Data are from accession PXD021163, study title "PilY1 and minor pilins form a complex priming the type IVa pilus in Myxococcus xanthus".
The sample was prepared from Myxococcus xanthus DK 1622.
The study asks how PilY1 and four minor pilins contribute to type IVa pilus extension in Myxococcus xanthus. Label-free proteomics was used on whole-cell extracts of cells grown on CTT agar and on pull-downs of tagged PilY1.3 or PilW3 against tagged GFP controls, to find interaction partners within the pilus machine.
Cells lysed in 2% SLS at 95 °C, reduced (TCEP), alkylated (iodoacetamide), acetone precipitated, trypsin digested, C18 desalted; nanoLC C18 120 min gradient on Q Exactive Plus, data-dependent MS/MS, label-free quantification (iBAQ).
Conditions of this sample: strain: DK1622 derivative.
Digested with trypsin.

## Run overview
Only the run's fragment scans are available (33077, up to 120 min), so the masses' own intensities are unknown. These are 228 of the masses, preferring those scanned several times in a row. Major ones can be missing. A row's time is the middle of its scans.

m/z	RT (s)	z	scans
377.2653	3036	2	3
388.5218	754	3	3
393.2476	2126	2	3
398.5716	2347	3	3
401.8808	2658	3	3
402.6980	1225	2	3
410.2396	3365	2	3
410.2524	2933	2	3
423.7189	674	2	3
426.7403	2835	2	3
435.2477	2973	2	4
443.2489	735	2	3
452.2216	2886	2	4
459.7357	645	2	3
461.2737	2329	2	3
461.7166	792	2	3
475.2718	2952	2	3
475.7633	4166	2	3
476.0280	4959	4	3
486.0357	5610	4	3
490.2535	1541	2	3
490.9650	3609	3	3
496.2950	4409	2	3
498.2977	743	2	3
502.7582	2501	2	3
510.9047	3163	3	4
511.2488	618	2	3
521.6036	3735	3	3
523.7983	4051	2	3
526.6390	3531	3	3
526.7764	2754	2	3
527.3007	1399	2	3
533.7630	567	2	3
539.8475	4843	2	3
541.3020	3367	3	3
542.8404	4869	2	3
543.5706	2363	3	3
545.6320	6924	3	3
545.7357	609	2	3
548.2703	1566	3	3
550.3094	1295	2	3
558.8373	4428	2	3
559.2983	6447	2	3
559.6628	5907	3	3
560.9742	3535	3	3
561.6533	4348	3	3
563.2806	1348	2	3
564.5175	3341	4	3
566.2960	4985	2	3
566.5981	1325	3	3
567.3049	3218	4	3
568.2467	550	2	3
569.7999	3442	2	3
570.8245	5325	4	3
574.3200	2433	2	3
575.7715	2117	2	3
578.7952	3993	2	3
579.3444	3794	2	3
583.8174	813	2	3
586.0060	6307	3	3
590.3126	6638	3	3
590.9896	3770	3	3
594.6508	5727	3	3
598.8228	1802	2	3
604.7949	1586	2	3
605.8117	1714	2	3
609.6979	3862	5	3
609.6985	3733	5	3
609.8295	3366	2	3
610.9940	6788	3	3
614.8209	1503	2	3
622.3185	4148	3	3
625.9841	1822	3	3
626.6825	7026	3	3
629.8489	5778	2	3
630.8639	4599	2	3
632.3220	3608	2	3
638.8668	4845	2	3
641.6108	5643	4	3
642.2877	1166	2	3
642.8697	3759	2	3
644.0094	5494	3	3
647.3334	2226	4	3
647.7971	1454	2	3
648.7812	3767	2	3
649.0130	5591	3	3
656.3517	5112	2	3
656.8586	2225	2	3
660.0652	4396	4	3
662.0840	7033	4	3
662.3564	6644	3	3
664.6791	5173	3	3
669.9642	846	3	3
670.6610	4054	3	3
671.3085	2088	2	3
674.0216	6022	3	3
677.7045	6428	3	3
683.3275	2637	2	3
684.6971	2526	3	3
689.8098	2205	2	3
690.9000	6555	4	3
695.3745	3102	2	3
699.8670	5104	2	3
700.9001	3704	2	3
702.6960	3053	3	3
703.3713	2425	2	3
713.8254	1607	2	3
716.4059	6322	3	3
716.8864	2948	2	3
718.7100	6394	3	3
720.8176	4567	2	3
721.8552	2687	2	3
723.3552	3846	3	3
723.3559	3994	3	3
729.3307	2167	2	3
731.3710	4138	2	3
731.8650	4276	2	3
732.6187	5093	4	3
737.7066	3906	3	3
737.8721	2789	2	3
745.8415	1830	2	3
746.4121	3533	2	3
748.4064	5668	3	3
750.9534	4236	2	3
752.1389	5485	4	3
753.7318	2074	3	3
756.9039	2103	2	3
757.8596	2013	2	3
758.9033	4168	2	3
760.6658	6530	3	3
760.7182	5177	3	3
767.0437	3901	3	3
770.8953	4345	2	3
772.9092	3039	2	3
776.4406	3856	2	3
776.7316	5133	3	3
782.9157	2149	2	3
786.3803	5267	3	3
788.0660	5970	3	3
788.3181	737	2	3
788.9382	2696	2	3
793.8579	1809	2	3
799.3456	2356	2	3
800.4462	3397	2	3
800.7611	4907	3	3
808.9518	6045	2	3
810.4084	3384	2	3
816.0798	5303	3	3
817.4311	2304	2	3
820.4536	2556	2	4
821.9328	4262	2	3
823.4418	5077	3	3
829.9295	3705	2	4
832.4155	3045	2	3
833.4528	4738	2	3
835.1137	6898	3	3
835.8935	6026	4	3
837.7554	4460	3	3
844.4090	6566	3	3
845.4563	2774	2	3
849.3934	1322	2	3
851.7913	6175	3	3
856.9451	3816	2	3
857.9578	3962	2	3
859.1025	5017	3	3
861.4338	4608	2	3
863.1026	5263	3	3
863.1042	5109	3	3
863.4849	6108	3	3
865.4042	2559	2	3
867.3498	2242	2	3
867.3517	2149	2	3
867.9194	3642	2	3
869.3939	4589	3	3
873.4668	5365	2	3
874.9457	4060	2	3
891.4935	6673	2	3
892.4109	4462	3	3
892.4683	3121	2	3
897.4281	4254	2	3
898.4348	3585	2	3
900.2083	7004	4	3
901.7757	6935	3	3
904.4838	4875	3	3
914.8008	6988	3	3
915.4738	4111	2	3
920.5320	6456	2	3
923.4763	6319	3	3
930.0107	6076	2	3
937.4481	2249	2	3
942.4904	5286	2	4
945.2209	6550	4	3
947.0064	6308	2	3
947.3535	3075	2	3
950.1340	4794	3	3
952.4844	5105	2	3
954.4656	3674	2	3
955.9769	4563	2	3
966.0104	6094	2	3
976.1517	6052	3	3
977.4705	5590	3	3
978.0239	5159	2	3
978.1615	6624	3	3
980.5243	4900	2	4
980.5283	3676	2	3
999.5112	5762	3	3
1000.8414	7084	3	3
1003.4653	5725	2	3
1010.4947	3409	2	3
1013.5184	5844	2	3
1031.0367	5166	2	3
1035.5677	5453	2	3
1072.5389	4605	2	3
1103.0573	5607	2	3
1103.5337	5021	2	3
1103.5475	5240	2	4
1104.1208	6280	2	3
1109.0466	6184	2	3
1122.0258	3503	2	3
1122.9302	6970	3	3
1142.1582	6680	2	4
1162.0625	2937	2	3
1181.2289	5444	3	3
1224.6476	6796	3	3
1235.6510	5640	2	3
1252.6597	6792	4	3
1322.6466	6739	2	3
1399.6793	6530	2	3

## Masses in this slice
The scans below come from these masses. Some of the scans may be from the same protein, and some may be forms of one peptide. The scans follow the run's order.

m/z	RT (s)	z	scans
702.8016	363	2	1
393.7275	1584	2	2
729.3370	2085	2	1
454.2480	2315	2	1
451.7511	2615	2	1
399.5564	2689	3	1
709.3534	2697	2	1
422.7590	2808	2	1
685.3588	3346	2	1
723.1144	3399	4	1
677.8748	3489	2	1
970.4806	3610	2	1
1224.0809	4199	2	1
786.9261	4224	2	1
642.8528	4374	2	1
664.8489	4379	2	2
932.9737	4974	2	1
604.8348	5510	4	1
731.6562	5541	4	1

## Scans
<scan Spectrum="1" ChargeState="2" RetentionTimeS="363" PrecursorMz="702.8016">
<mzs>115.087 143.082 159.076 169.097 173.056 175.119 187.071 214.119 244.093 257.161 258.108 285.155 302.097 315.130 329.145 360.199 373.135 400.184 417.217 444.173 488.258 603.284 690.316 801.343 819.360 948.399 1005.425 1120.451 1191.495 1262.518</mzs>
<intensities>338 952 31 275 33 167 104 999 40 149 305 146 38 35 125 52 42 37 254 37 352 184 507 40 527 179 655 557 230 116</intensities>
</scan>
Best hit: AAAADGEESDAGGQR
Confidence: near certain
Protein: Poly(A) polymerase I (pcnB, Q1D9A9)
Assigned peaks: 115.09 -> a2; 143.08 -> b2; 159.08 -> AD-CO internal; 173.06 -> DG internal; 175.12 -> y1; 187.07 -> AD internal; 214.12 -> b3; 244.09 -> ADG internal; 257.16 -> a4; 258.11 -> AAD internal; 285.16 -> b4; 302.10 -> DGE internal; 315.13 -> AADG internal; 329.15 -> AAAD internal; 360.20 -> y3; 373.14 -> ADGE internal; 400.18 -> b5; 417.22 -> y4; 488.26 -> y5; 603.28 -> y6; 690.32 -> y7; 801.34 -> y8-H2O; 819.36 -> y8; 948.40 -> y9; 1005.43 -> y10; 1120.45 -> y11; 1191.50 -> y12; 1262.52 -> y13

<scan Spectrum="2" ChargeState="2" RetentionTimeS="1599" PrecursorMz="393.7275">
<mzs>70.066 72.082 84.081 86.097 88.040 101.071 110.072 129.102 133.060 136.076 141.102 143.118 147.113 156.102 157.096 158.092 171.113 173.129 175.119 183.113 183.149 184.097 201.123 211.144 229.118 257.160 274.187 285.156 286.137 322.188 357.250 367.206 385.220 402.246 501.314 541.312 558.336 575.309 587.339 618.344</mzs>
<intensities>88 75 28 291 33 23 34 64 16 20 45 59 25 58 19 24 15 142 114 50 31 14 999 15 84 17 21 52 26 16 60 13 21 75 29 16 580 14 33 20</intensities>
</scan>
Best hit: DIGVQVR
Confidence: near certain
Protein: Porin (MXAN_5855, Q1D031)
Assigned peaks: 72.08 -> imm V; 86.10 -> imm L/I; 88.04 -> a1; 101.07 -> imm Q; 129.10 -> GV-CO internal; 143.12 -> IG-CO internal; 157.10 -> GV internal; 158.09 -> y1-NH3; 171.11 -> IG internal; 175.12 -> y1; 201.12 -> a2; 229.12 -> b2; 257.16 -> y2-NH3; 274.19 -> y2; 285.16 -> GVQ internal; 286.14 -> b3; 402.25 -> y3; 501.31 -> y4; 541.31 -> y5-NH3; 558.34 -> y5

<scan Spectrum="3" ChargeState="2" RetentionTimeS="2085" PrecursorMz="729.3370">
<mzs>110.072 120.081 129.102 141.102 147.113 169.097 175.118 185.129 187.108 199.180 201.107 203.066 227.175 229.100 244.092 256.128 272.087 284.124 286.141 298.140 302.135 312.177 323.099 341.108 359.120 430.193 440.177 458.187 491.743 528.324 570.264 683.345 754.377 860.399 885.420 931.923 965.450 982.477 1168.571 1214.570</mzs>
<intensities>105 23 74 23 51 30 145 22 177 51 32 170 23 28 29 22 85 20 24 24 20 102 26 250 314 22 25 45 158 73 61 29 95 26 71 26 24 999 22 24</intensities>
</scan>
Best hit: DSSSVPMAIEEHR
Confidence: near certain
Protein: Tetratricopeptide repeat protein (MXAN_3438, Q1D6T8)
Assigned peaks: 110.07 -> imm H; 169.10 -> SV-H2O internal; 175.12 -> y1; 185.13 -> AI internal; 187.11 -> SV internal; 201.11 -> PM-CO internal; 203.07 -> b2; 229.10 -> PM internal; 272.09 -> b3-H2O; 312.18 -> y2; 359.12 -> b4-H2O; 458.19 -> b5-H2O; 491.74 -> y8^2+; 570.26 -> y4; 683.35 -> y5; 754.38 -> y6; 885.42 -> y7; 965.45 -> y8-NH3; 982.48 -> y8; 1168.57 -> y10

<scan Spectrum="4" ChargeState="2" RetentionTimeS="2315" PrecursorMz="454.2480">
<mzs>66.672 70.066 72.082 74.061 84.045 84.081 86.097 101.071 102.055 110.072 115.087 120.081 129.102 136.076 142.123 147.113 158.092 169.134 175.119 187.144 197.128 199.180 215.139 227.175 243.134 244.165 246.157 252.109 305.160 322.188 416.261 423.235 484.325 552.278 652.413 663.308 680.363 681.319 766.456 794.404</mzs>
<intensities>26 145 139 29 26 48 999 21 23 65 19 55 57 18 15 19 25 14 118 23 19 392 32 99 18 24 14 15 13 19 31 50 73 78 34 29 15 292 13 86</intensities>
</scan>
Best hit: LLEETFR
Confidence: near certain
Protein: Poly(A) polymerase I (pcnB, Q1D9A9)
Assigned peaks: 74.06 -> imm T; 84.05 -> imm E-H2O; 86.10 -> imm L/I; 102.06 -> imm E; 120.08 -> imm F; 158.09 -> y1-NH3; 175.12 -> y1; 199.18 -> a2; 215.14 -> LE-CO internal; 227.18 -> b2; 243.13 -> LE internal; 305.16 -> y2-NH3; 322.19 -> y2; 423.24 -> y3; 552.28 -> y4; 663.31 -> y5-H2O; 681.32 -> y5; 794.40 -> y6

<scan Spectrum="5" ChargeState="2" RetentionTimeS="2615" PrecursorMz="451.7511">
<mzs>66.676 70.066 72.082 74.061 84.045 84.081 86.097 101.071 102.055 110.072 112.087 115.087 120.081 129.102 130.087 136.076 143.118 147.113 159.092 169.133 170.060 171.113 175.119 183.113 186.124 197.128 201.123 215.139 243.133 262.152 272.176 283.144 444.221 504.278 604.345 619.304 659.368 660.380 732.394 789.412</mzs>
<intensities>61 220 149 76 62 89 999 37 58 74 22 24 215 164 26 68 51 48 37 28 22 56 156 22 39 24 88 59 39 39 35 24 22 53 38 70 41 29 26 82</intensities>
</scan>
Best hit: LGLDIESR
Confidence: near certain
Protein: Poly(A) polymerase I (pcnB, Q1D9A9)
Assigned peaks: 84.05 -> imm E-H2O; 86.10 -> imm L/I; 102.06 -> imm E; 112.09 -> imm R-NH3; 143.12 -> a2; 171.11 -> b2; 175.12 -> y1; 215.14 -> IE-CO internal; 243.13 -> IE internal; 262.15 -> y2; 504.28 -> y4; 619.30 -> y5; 732.39 -> y6; 789.41 -> y7

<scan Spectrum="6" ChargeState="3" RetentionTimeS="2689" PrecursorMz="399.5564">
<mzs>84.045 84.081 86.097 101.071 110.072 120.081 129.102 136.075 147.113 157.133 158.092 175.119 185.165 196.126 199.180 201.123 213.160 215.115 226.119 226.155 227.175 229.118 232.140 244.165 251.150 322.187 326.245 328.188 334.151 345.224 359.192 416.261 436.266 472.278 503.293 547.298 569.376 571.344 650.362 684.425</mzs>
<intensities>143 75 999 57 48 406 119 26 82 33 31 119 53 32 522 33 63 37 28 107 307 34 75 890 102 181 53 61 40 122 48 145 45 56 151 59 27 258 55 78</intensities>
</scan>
Best hit: LHAPQFSALGR
Confidence: near certain
Protein: Tetratricopeptide repeat protein (MXAN_3438, Q1D6T8)
Assigned peaks: 84.05 -> imm Q-NH3; 86.10 -> imm L/I; 101.07 -> imm Q; 110.07 -> imm H; 120.08 -> imm F; 158.09 -> y1-NH3; 175.12 -> y1; 215.12 -> y2-NH3; 226.12 -> PQ internal; 232.14 -> y2; 251.15 -> b2; 322.19 -> b3; 345.22 -> y3; 416.26 -> y4; 503.29 -> y5; 547.30 -> b5; 650.36 -> y6

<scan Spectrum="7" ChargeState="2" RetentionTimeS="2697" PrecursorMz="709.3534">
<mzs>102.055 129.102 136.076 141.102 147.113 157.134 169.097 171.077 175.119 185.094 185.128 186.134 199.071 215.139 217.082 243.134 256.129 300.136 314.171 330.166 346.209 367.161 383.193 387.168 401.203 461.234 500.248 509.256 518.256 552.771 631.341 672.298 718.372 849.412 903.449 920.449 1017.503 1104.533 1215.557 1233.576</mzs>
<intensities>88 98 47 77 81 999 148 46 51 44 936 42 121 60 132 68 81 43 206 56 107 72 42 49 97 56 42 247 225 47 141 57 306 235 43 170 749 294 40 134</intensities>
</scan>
Best hit: ALESPAMSLGDAQK
Confidence: near certain
Protein: Tetratricopeptide repeat protein (MXAN_3438, Q1D6T8)
Assigned peaks: 102.06 -> imm E; 129.10 -> y1-H2O; 141.10 -> PA-CO internal; 147.11 -> y1; 157.13 -> a2; 169.10 -> PA internal; 185.09 -> SP internal; 185.13 -> b2; 186.13 -> b2 iso1; 199.07 -> ES-H2O internal; 215.14 -> LE-CO internal; 217.08 -> ES internal; 243.13 -> LE internal; 256.13 -> SPA internal; 300.14 -> PAM internal; 314.17 -> b3; 330.17 -> LES internal; 346.21 -> y3; 383.19 -> b4-H2O; 387.17 -> SPAM internal; 401.20 -> b4; 461.23 -> y4; 500.25 -> y5-H2O; 509.26 -> y10^2+; 518.26 -> y5; 552.77 -> y11^2+; 631.34 -> y6; 718.37 -> y7; 849.41 -> y8; 920.45 -> y9; 1017.50 -> y10; 1104.53 -> y11; 1215.56 -> y12-H2O; 1233.58 -> y12

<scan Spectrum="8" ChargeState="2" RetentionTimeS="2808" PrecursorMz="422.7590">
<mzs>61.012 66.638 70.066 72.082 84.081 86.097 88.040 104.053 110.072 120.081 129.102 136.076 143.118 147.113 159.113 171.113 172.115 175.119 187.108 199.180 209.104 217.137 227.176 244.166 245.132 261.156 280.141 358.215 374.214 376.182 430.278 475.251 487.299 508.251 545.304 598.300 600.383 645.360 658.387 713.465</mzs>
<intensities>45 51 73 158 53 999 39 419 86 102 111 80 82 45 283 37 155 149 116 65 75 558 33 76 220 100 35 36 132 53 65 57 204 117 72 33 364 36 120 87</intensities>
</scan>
Best hit: MLLLAQR
Confidence: near certain
Protein: Poly(A) polymerase I (pcnB, Q1D9A9)
Assigned peaks: 86.10 -> imm L/I; 104.05 -> imm M; 175.12 -> y1; 199.18 -> LL-CO internal; 217.14 -> a2; 227.18 -> LL internal; 245.13 -> b2; 358.22 -> b3; 374.21 -> y3; 487.30 -> y4; 600.38 -> y5; 713.47 -> y6
Probably mixed in: HAALDIGLVDNK [z=3] - 147.11 -> y1; 209.10 -> b2; 261.16 -> y2; 280.14 -> b3; 376.18 -> y3; 475.25 -> y4; 508.25 -> b5; 645.36 -> y6

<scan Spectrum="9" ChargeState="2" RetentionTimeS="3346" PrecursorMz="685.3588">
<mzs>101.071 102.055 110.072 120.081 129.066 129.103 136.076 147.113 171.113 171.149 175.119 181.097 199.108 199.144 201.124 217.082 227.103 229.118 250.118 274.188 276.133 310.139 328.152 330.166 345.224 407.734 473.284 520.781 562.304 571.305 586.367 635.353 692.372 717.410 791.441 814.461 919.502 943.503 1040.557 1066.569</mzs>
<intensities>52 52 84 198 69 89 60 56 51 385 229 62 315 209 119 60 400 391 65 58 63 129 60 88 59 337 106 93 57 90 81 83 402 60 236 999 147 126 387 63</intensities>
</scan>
Best hit: LDTPEPMIQAVR
Confidence: near certain
Protein: Tetratricopeptide repeat protein (MXAN_3438, Q1D6T8)
Assigned peaks: 101.07 -> imm Q; 102.06 -> imm E; 171.11 -> AV internal; 175.12 -> y1; 181.10 -> TP-H2O internal; 199.11 -> TP internal; 201.12 -> a2; 217.08 -> DT internal; 227.10 -> PE internal; 229.12 -> b2; 274.19 -> y2; 310.14 -> TPE-H2O internal; 328.15 -> TPE internal; 330.17 -> b3; 345.22 -> y3; 407.73 -> y7^2+; 473.28 -> y4; 520.78 -> y9^2+; 562.30 -> y10-H2O^2+; 571.31 -> y10^2+; 586.37 -> y5; 717.41 -> y6; 814.46 -> y7; 943.50 -> y8; 1040.56 -> y9

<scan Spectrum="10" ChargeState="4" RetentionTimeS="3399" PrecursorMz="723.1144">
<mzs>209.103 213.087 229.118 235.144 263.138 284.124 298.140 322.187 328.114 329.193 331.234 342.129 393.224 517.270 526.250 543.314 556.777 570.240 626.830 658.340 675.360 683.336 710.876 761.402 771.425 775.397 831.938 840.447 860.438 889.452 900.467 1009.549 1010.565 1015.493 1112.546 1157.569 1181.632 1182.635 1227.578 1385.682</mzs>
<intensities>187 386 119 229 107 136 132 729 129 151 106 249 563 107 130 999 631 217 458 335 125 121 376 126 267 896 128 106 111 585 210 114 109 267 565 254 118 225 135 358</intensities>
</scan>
Best hit: ALHAPHVRPSGEPAEIDPDELDPDALK
Confidence: near certain
Protein: Poly(A) polymerase I (pcnB, Q1D9A9)
Assigned peaks: 209.10 -> HA internal; 213.09 -> DP internal; 229.12 -> ID internal; 284.12 -> GEP internal; 298.14 -> EPA internal; 322.19 -> b3; 328.11 -> DPD internal; 331.23 -> y3; 342.13 -> PDE internal; 393.22 -> b4; 517.27 -> b15^3+; 526.25 -> PAEID internal; 543.31 -> y5; 556.78 -> y10^2+; 570.24 -> PDELD internal; 626.83 -> b12^2+; 658.34 -> y6; 675.36 -> b13^2+; 710.88 -> b14^2+; 771.43 -> y7; 775.40 -> b15^2+; 831.94 -> b16^2+; 889.45 -> b17^2+; 900.47 -> y8; 1015.49 -> y9; 1112.55 -> y10; 1227.58 -> y11

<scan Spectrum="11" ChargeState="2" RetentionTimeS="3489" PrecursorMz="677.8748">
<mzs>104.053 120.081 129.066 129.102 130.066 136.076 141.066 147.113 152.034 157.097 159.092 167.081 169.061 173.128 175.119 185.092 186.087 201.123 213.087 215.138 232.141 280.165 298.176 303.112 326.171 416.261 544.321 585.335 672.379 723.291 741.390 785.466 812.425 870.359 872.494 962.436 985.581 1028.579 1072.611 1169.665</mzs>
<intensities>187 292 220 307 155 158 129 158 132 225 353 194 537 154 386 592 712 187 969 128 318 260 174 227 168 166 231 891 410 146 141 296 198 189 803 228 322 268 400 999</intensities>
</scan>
Best hit: GQPSLSLQQALGR
Confidence: near certain
Protein: Uncharacterized protein (MXAN_6116, Q1CZC2)
Assigned peaks: 157.10 -> PS-CO internal; 167.08 -> PS-H2O internal; 169.06 -> b2-NH3; 173.13 -> SL-CO internal; 175.12 -> y1; 185.09 -> PS internal; 186.09 -> b2; 201.12 -> SL internal; 232.14 -> y2; 280.17 -> PSL-H2O internal; 298.18 -> PSL internal; 416.26 -> y4; 544.32 -> y5; 585.34 -> y11^2+; 672.38 -> y6; 785.47 -> y7; 872.49 -> y8; 985.58 -> y9; 1072.61 -> y10; 1169.67 -> y11

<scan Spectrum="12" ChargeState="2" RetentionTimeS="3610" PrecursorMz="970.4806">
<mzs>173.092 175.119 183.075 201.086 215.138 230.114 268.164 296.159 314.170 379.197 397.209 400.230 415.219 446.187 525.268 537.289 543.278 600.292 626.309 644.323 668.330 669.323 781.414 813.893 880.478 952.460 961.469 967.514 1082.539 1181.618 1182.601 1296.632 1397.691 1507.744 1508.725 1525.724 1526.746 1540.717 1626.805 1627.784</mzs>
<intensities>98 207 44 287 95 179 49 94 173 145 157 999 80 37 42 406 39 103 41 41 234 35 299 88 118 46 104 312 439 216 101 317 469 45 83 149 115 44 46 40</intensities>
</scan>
Best hit: EALTQTDVDSVLMHPGAR
Confidence: near certain
Protein: Tetratricopeptide repeat protein (MXAN_3438, Q1D6T8)
Assigned peaks: 173.09 -> a2; 175.12 -> y1; 183.08 -> b2-H2O; 201.09 -> b2; 215.14 -> LT internal; 230.11 -> TQ internal; 296.16 -> b3-H2O; 314.17 -> b3; 397.21 -> b4-H2O; 400.23 -> y4; 415.22 -> b4; 446.19 -> TQTD internal; 525.27 -> b5-H2O; 537.29 -> y5; 543.28 -> b5; 626.31 -> b6-H2O; 644.32 -> b6; 668.33 -> y6; 781.41 -> y7; 813.89 -> y15^2+; 880.48 -> y8; 961.47 -> precursor-H2O^2+; 967.51 -> y9; 1082.54 -> y10; 1181.62 -> y11; 1296.63 -> y12; 1397.69 -> y13; 1507.74 -> y14-H2O; 1508.73 -> y14-NH3; 1525.72 -> y14; 1540.72 -> b14; 1626.81 -> y15

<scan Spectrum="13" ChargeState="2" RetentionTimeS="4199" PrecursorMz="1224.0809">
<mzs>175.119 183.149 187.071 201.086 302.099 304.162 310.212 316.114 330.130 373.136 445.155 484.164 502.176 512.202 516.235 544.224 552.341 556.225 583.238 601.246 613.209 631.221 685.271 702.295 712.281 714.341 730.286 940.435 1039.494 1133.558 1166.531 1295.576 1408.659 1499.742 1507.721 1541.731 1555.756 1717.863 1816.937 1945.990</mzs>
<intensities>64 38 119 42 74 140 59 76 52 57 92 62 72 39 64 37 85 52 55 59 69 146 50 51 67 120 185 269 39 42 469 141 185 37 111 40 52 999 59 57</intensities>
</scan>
Best hit: GEDAEEVPIVLEPEPEPTPDER
Confidence: near certain
Protein: Poly(A) polymerase I (pcnB, Q1D9A9)
Assigned peaks: 175.12 -> y1; 187.07 -> b2; 201.09 -> AE internal; 302.10 -> b3; 304.16 -> y2; 310.21 -> VPI internal; 316.11 -> EDA internal; 330.13 -> AEE internal; 373.14 -> b4; 445.16 -> EDAE internal; 484.16 -> b5-H2O; 502.18 -> b5; 552.34 -> PIVLE internal; 613.21 -> b6-H2O; 631.22 -> b6; 702.30 -> a7; 712.28 -> b7-H2O; 714.34 -> y6; 730.29 -> b7; 1039.49 -> b10; 1166.53 -> y10; 1295.58 -> y11; 1408.66 -> y12; 1507.72 -> b14; 1717.86 -> y15; 1816.94 -> y16; 1945.99 -> y17

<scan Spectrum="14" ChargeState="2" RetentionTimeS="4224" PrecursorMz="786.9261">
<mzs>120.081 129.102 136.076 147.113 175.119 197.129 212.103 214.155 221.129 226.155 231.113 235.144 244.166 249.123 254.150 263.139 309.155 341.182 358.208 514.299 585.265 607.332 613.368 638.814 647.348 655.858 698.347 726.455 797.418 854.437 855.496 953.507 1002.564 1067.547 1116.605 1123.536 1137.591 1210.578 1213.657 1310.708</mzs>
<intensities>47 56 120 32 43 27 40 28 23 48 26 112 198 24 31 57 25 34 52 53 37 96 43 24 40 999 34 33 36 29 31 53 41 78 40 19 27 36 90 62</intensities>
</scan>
Best hit: VYPPNFEIVGVNPK
Confidence: near certain
Protein: Tetratricopeptide repeat protein (MXAN_3438, Q1D6T8)
Assigned peaks: 120.08 -> imm F; 129.10 -> y1-H2O; 136.08 -> imm Y; 147.11 -> y1; 212.10 -> PN internal; 226.16 -> y2-H2O; 235.14 -> a2; 244.17 -> y2; 263.14 -> b2; 309.16 -> PPN internal; 341.18 -> y3-NH3; 358.21 -> y3; 514.30 -> y5; 585.27 -> PPNFE internal; 607.33 -> y11^2+; 613.37 -> y6; 647.35 -> y12-NH3^2+; 655.86 -> y12^2+; 698.35 -> PPNFEI internal; 726.46 -> y7; 855.50 -> y8; 1002.56 -> y9; 1116.61 -> y10; 1213.66 -> y11; 1310.71 -> y12

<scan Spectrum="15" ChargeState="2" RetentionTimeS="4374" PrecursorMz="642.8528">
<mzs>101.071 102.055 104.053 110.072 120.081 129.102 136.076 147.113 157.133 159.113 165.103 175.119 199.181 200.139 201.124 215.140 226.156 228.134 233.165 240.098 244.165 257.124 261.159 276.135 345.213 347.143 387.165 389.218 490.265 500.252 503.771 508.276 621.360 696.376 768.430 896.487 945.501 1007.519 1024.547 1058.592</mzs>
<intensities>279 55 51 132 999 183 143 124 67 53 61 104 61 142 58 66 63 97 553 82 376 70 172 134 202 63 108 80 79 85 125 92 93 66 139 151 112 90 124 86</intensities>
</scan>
Best hit: LFQQFLYTPK
Confidence: near certain
Protein: DUF2490 domain-containing protein (MXAN_0860, Q1DE02)
Assigned peaks: 101.07 -> imm Q; 120.08 -> imm F; 129.10 -> y1-H2O; 136.08 -> imm Y; 147.11 -> y1; 226.16 -> y2-H2O; 233.17 -> a2; 244.17 -> y2; 257.12 -> QQ internal; 261.16 -> b2; 276.14 -> FQ internal; 345.21 -> y3; 389.22 -> b3; 490.27 -> y4-H2O; 500.25 -> b4-NH3; 503.77 -> y8-H2O^2+; 508.28 -> y4; 621.36 -> y5; 768.43 -> y6; 896.49 -> y7; 1007.52 -> y8-NH3; 1024.55 -> y8

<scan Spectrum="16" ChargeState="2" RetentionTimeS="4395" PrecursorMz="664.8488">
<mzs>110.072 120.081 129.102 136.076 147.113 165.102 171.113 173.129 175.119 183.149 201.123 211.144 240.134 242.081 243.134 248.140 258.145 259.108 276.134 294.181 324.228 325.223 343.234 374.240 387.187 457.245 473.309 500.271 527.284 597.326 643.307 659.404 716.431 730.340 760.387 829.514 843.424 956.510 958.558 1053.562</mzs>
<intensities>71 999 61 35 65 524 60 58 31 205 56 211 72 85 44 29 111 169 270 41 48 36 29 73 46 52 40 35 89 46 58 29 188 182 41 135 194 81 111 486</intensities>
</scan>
Best hit: FQPLISGEYFK
Confidence: near certain
Protein: Porin (MXAN_5855, Q1D031)
Assigned peaks: 120.08 -> imm F; 129.10 -> y1-H2O; 136.08 -> imm Y; 147.11 -> y1; 173.13 -> IS-CO internal; 183.15 -> PL-CO internal; 201.12 -> IS internal; 211.14 -> PL internal; 248.14 -> a2; 259.11 -> b2-NH3; 276.13 -> b2; 294.18 -> y2; 324.23 -> PLI internal; 387.19 -> ISGE internal; 457.25 -> y3; 527.28 -> y9^2+; 597.33 -> PLISGE internal; 643.31 -> y5; 730.34 -> y6; 843.42 -> y7; 956.51 -> y8; 1053.56 -> y9
Probably mixed in: LGSLELGSVVGAVK [z=2] - 171.11 -> b2; 258.15 -> b3; 374.24 -> y4; 473.31 -> y5; 500.27 -> b5; 659.40 -> y7; 716.43 -> y8; 829.51 -> y9; 958.56 -> y10

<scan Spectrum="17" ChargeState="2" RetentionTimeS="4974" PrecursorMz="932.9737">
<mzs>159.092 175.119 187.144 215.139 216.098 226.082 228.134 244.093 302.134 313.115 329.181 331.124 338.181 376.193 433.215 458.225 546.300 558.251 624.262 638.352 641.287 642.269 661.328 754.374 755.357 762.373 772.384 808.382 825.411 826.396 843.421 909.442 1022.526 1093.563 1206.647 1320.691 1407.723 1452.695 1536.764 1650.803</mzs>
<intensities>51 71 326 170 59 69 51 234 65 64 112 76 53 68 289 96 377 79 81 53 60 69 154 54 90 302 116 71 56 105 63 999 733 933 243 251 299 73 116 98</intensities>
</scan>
Best hit: TLNESNLAIFTDIGGSGR
Confidence: near certain
Protein: Uncharacterized protein (MXAN_6116, Q1CZC2)
Assigned peaks: 175.12 -> y1; 187.14 -> a2; 215.14 -> b2; 216.10 -> NE-CO internal; 226.08 -> NE-H2O internal; 228.13 -> LN internal; 244.09 -> NE internal; 313.12 -> NES-H2O internal; 329.18 -> b3; 331.12 -> NES internal; 376.19 -> y4; 433.22 -> y5; 458.23 -> b4; 546.30 -> y6; 641.29 -> b6-H2O; 642.27 -> b6-NH3; 661.33 -> y7; 754.37 -> b7-H2O; 755.36 -> b7-NH3; 762.37 -> y8; 772.38 -> b7; 825.41 -> b8-H2O; 826.40 -> b8-NH3; 843.42 -> b8; 909.44 -> y9; 1022.53 -> y10; 1093.56 -> y11; 1206.65 -> y12; 1320.69 -> y13; 1407.72 -> y14; 1536.76 -> y15; 1650.80 -> y16

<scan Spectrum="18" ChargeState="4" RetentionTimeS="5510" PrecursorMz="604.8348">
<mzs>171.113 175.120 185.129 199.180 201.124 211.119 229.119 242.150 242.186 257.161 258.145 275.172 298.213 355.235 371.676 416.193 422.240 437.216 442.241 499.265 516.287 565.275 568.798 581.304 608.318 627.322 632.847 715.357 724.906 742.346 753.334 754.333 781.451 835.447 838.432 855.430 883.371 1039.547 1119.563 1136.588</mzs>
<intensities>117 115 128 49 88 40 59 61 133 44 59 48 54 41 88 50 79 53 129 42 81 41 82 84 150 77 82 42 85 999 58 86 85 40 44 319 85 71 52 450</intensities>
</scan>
Best hit: ARVDGQDLLALKPGFNIWFQK
Confidence: near certain
Protein: Porin (MXAN_5855, Q1D031)
Assigned peaks: 185.13 -> LA internal; 201.12 -> DL-CO internal; 211.12 -> b2-NH3; 229.12 -> DL internal; 242.19 -> LK internal; 257.16 -> y2-H2O; 258.15 -> y2-NH3; 275.17 -> y2; 298.21 -> LLA internal; 371.68 -> b7^2+; 416.19 -> PGFN internal; 422.24 -> y3; 442.24 -> b4; 499.27 -> b5; 568.80 -> y9^2+; 608.32 -> y4; 627.32 -> b6; 632.85 -> y10^2+; 715.36 -> PGFNIW internal; 724.91 -> y12^2+; 742.35 -> b7; 781.45 -> y13^2+; 835.45 -> y6; 855.43 -> b8; 1039.55 -> b10; 1119.56 -> y9-NH3; 1136.59 -> y9

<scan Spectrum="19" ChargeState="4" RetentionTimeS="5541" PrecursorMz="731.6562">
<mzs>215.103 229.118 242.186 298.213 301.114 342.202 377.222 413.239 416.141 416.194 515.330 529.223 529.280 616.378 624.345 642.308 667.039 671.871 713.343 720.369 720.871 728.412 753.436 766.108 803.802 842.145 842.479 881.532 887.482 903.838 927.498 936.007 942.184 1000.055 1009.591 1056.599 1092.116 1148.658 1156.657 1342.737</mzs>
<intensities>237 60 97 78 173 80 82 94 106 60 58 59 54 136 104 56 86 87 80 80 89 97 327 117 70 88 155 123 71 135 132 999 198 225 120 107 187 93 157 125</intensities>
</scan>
Best hit: VDGQDLLALKPGFNIWFQKHTLNLR
Confidence: near certain
Protein: Porin (MXAN_5855, Q1D031)
Assigned peaks: 215.10 -> b2; 229.12 -> DL internal; 242.19 -> LK internal; 298.21 -> LLA internal; 301.11 -> DGQ internal; 342.20 -> DLL internal; 377.22 -> y6^2+; 413.24 -> DLLA internal; 416.14 -> DGQD internal; 416.19 -> PGFN internal; 515.33 -> y4; 529.28 -> PGFNI internal; 616.38 -> y5; 624.35 -> y15^3+; 667.04 -> y16^3+; 671.87 -> y10^2+; 728.41 -> y11^2+; 753.44 -> y6; 766.11 -> y19^3+; 803.80 -> y20^3+; 842.15 -> y21^3+; 842.48 -> y21^3+ iso1; 881.53 -> y7; 887.48 -> y14^2+; 903.84 -> y23^3+; 927.50 -> y15-NH3^2+; 936.01 -> y15^2+; 942.18 -> y24^3+; 1000.06 -> y16^2+; 1009.59 -> y8; 1056.60 -> y17^2+; 1092.12 -> y18^2+; 1148.66 -> y19^2+; 1156.66 -> y9; 1342.74 -> y10

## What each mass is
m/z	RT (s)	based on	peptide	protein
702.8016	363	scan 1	AAAADGEESDAGGQR	pcnB
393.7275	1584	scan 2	DIGVQVR	Porin (Q1D031)
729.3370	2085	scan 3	DSSSVPMAIEEHR	Tetratricopeptide repeat protein (Q1D6T8)
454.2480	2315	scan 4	LLEETFR	pcnB
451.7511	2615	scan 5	LGLDIESR	pcnB
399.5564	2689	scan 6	LHAPQFSALGR	Tetratricopeptide repeat protein (Q1D6T8)
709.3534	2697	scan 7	ALESPAMSLGDAQK	Tetratricopeptide repeat protein (Q1D6T8)
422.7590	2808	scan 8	MLLLAQR	pcnB
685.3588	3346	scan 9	LDTPEPMIQAVR	Tetratricopeptide repeat protein (Q1D6T8)
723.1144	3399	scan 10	ALHAPHVRPSGEPAEIDPDELDPDALK	pcnB
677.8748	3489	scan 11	GQPSLSLQQALGR	Uncharacterized protein (Q1CZC2)
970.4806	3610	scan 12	EALTQTDVDSVLMHPGAR	Tetratricopeptide repeat protein (Q1D6T8)
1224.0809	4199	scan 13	GEDAEEVPIVLEPEPEPTPDER	pcnB
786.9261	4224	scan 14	VYPPNFEIVGVNPK	Tetratricopeptide repeat protein (Q1D6T8)
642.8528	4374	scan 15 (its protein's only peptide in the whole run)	LFQQFLYTPK	DUF2490 domain-containing protein (Q1DE02) (rests on one peptide)
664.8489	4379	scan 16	FQPLISGEYFK	Porin (Q1D031)
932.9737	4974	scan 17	TLNESNLAIFTDIGGSGR	Uncharacterized protein (Q1CZC2)
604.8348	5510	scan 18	ARVDGQDLLALKPGFNIWFQK	Porin (Q1D031)
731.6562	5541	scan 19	VDGQDLLALKPGFNIWFQKHTLNLR	Porin (Q1D031)

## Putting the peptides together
- Scans 1, 4, 5, 8, 10 and 13: 6 peptides of Poly(A) polymerase I (pcnB, Q1D9A9). These scans cover residues 76-124, 297-304, 324-330, 445-451 and 504-518 of its 548 residues.
- Scans 2, 16, 18 and 19: 4 peptides of Porin (MXAN_5855, Q1D031). These scans cover residues 177-183 and 320-357 of its 385 residues.
- Scans 3, 6, 7, 9, 12 and 14: 6 peptides of Tetratricopeptide repeat protein (MXAN_3438, Q1D6T8). These scans cover residues 1347-1359, 1422-1439, 1456-1469, 1566-1576, 1596-1609 and 1653-1664 of its 1692 residues.
- Scans 11 and 17: 2 peptides of Uncharacterized protein (MXAN_6116, Q1CZC2). These scans cover residues 102-114 and 196-213 of its 419 residues.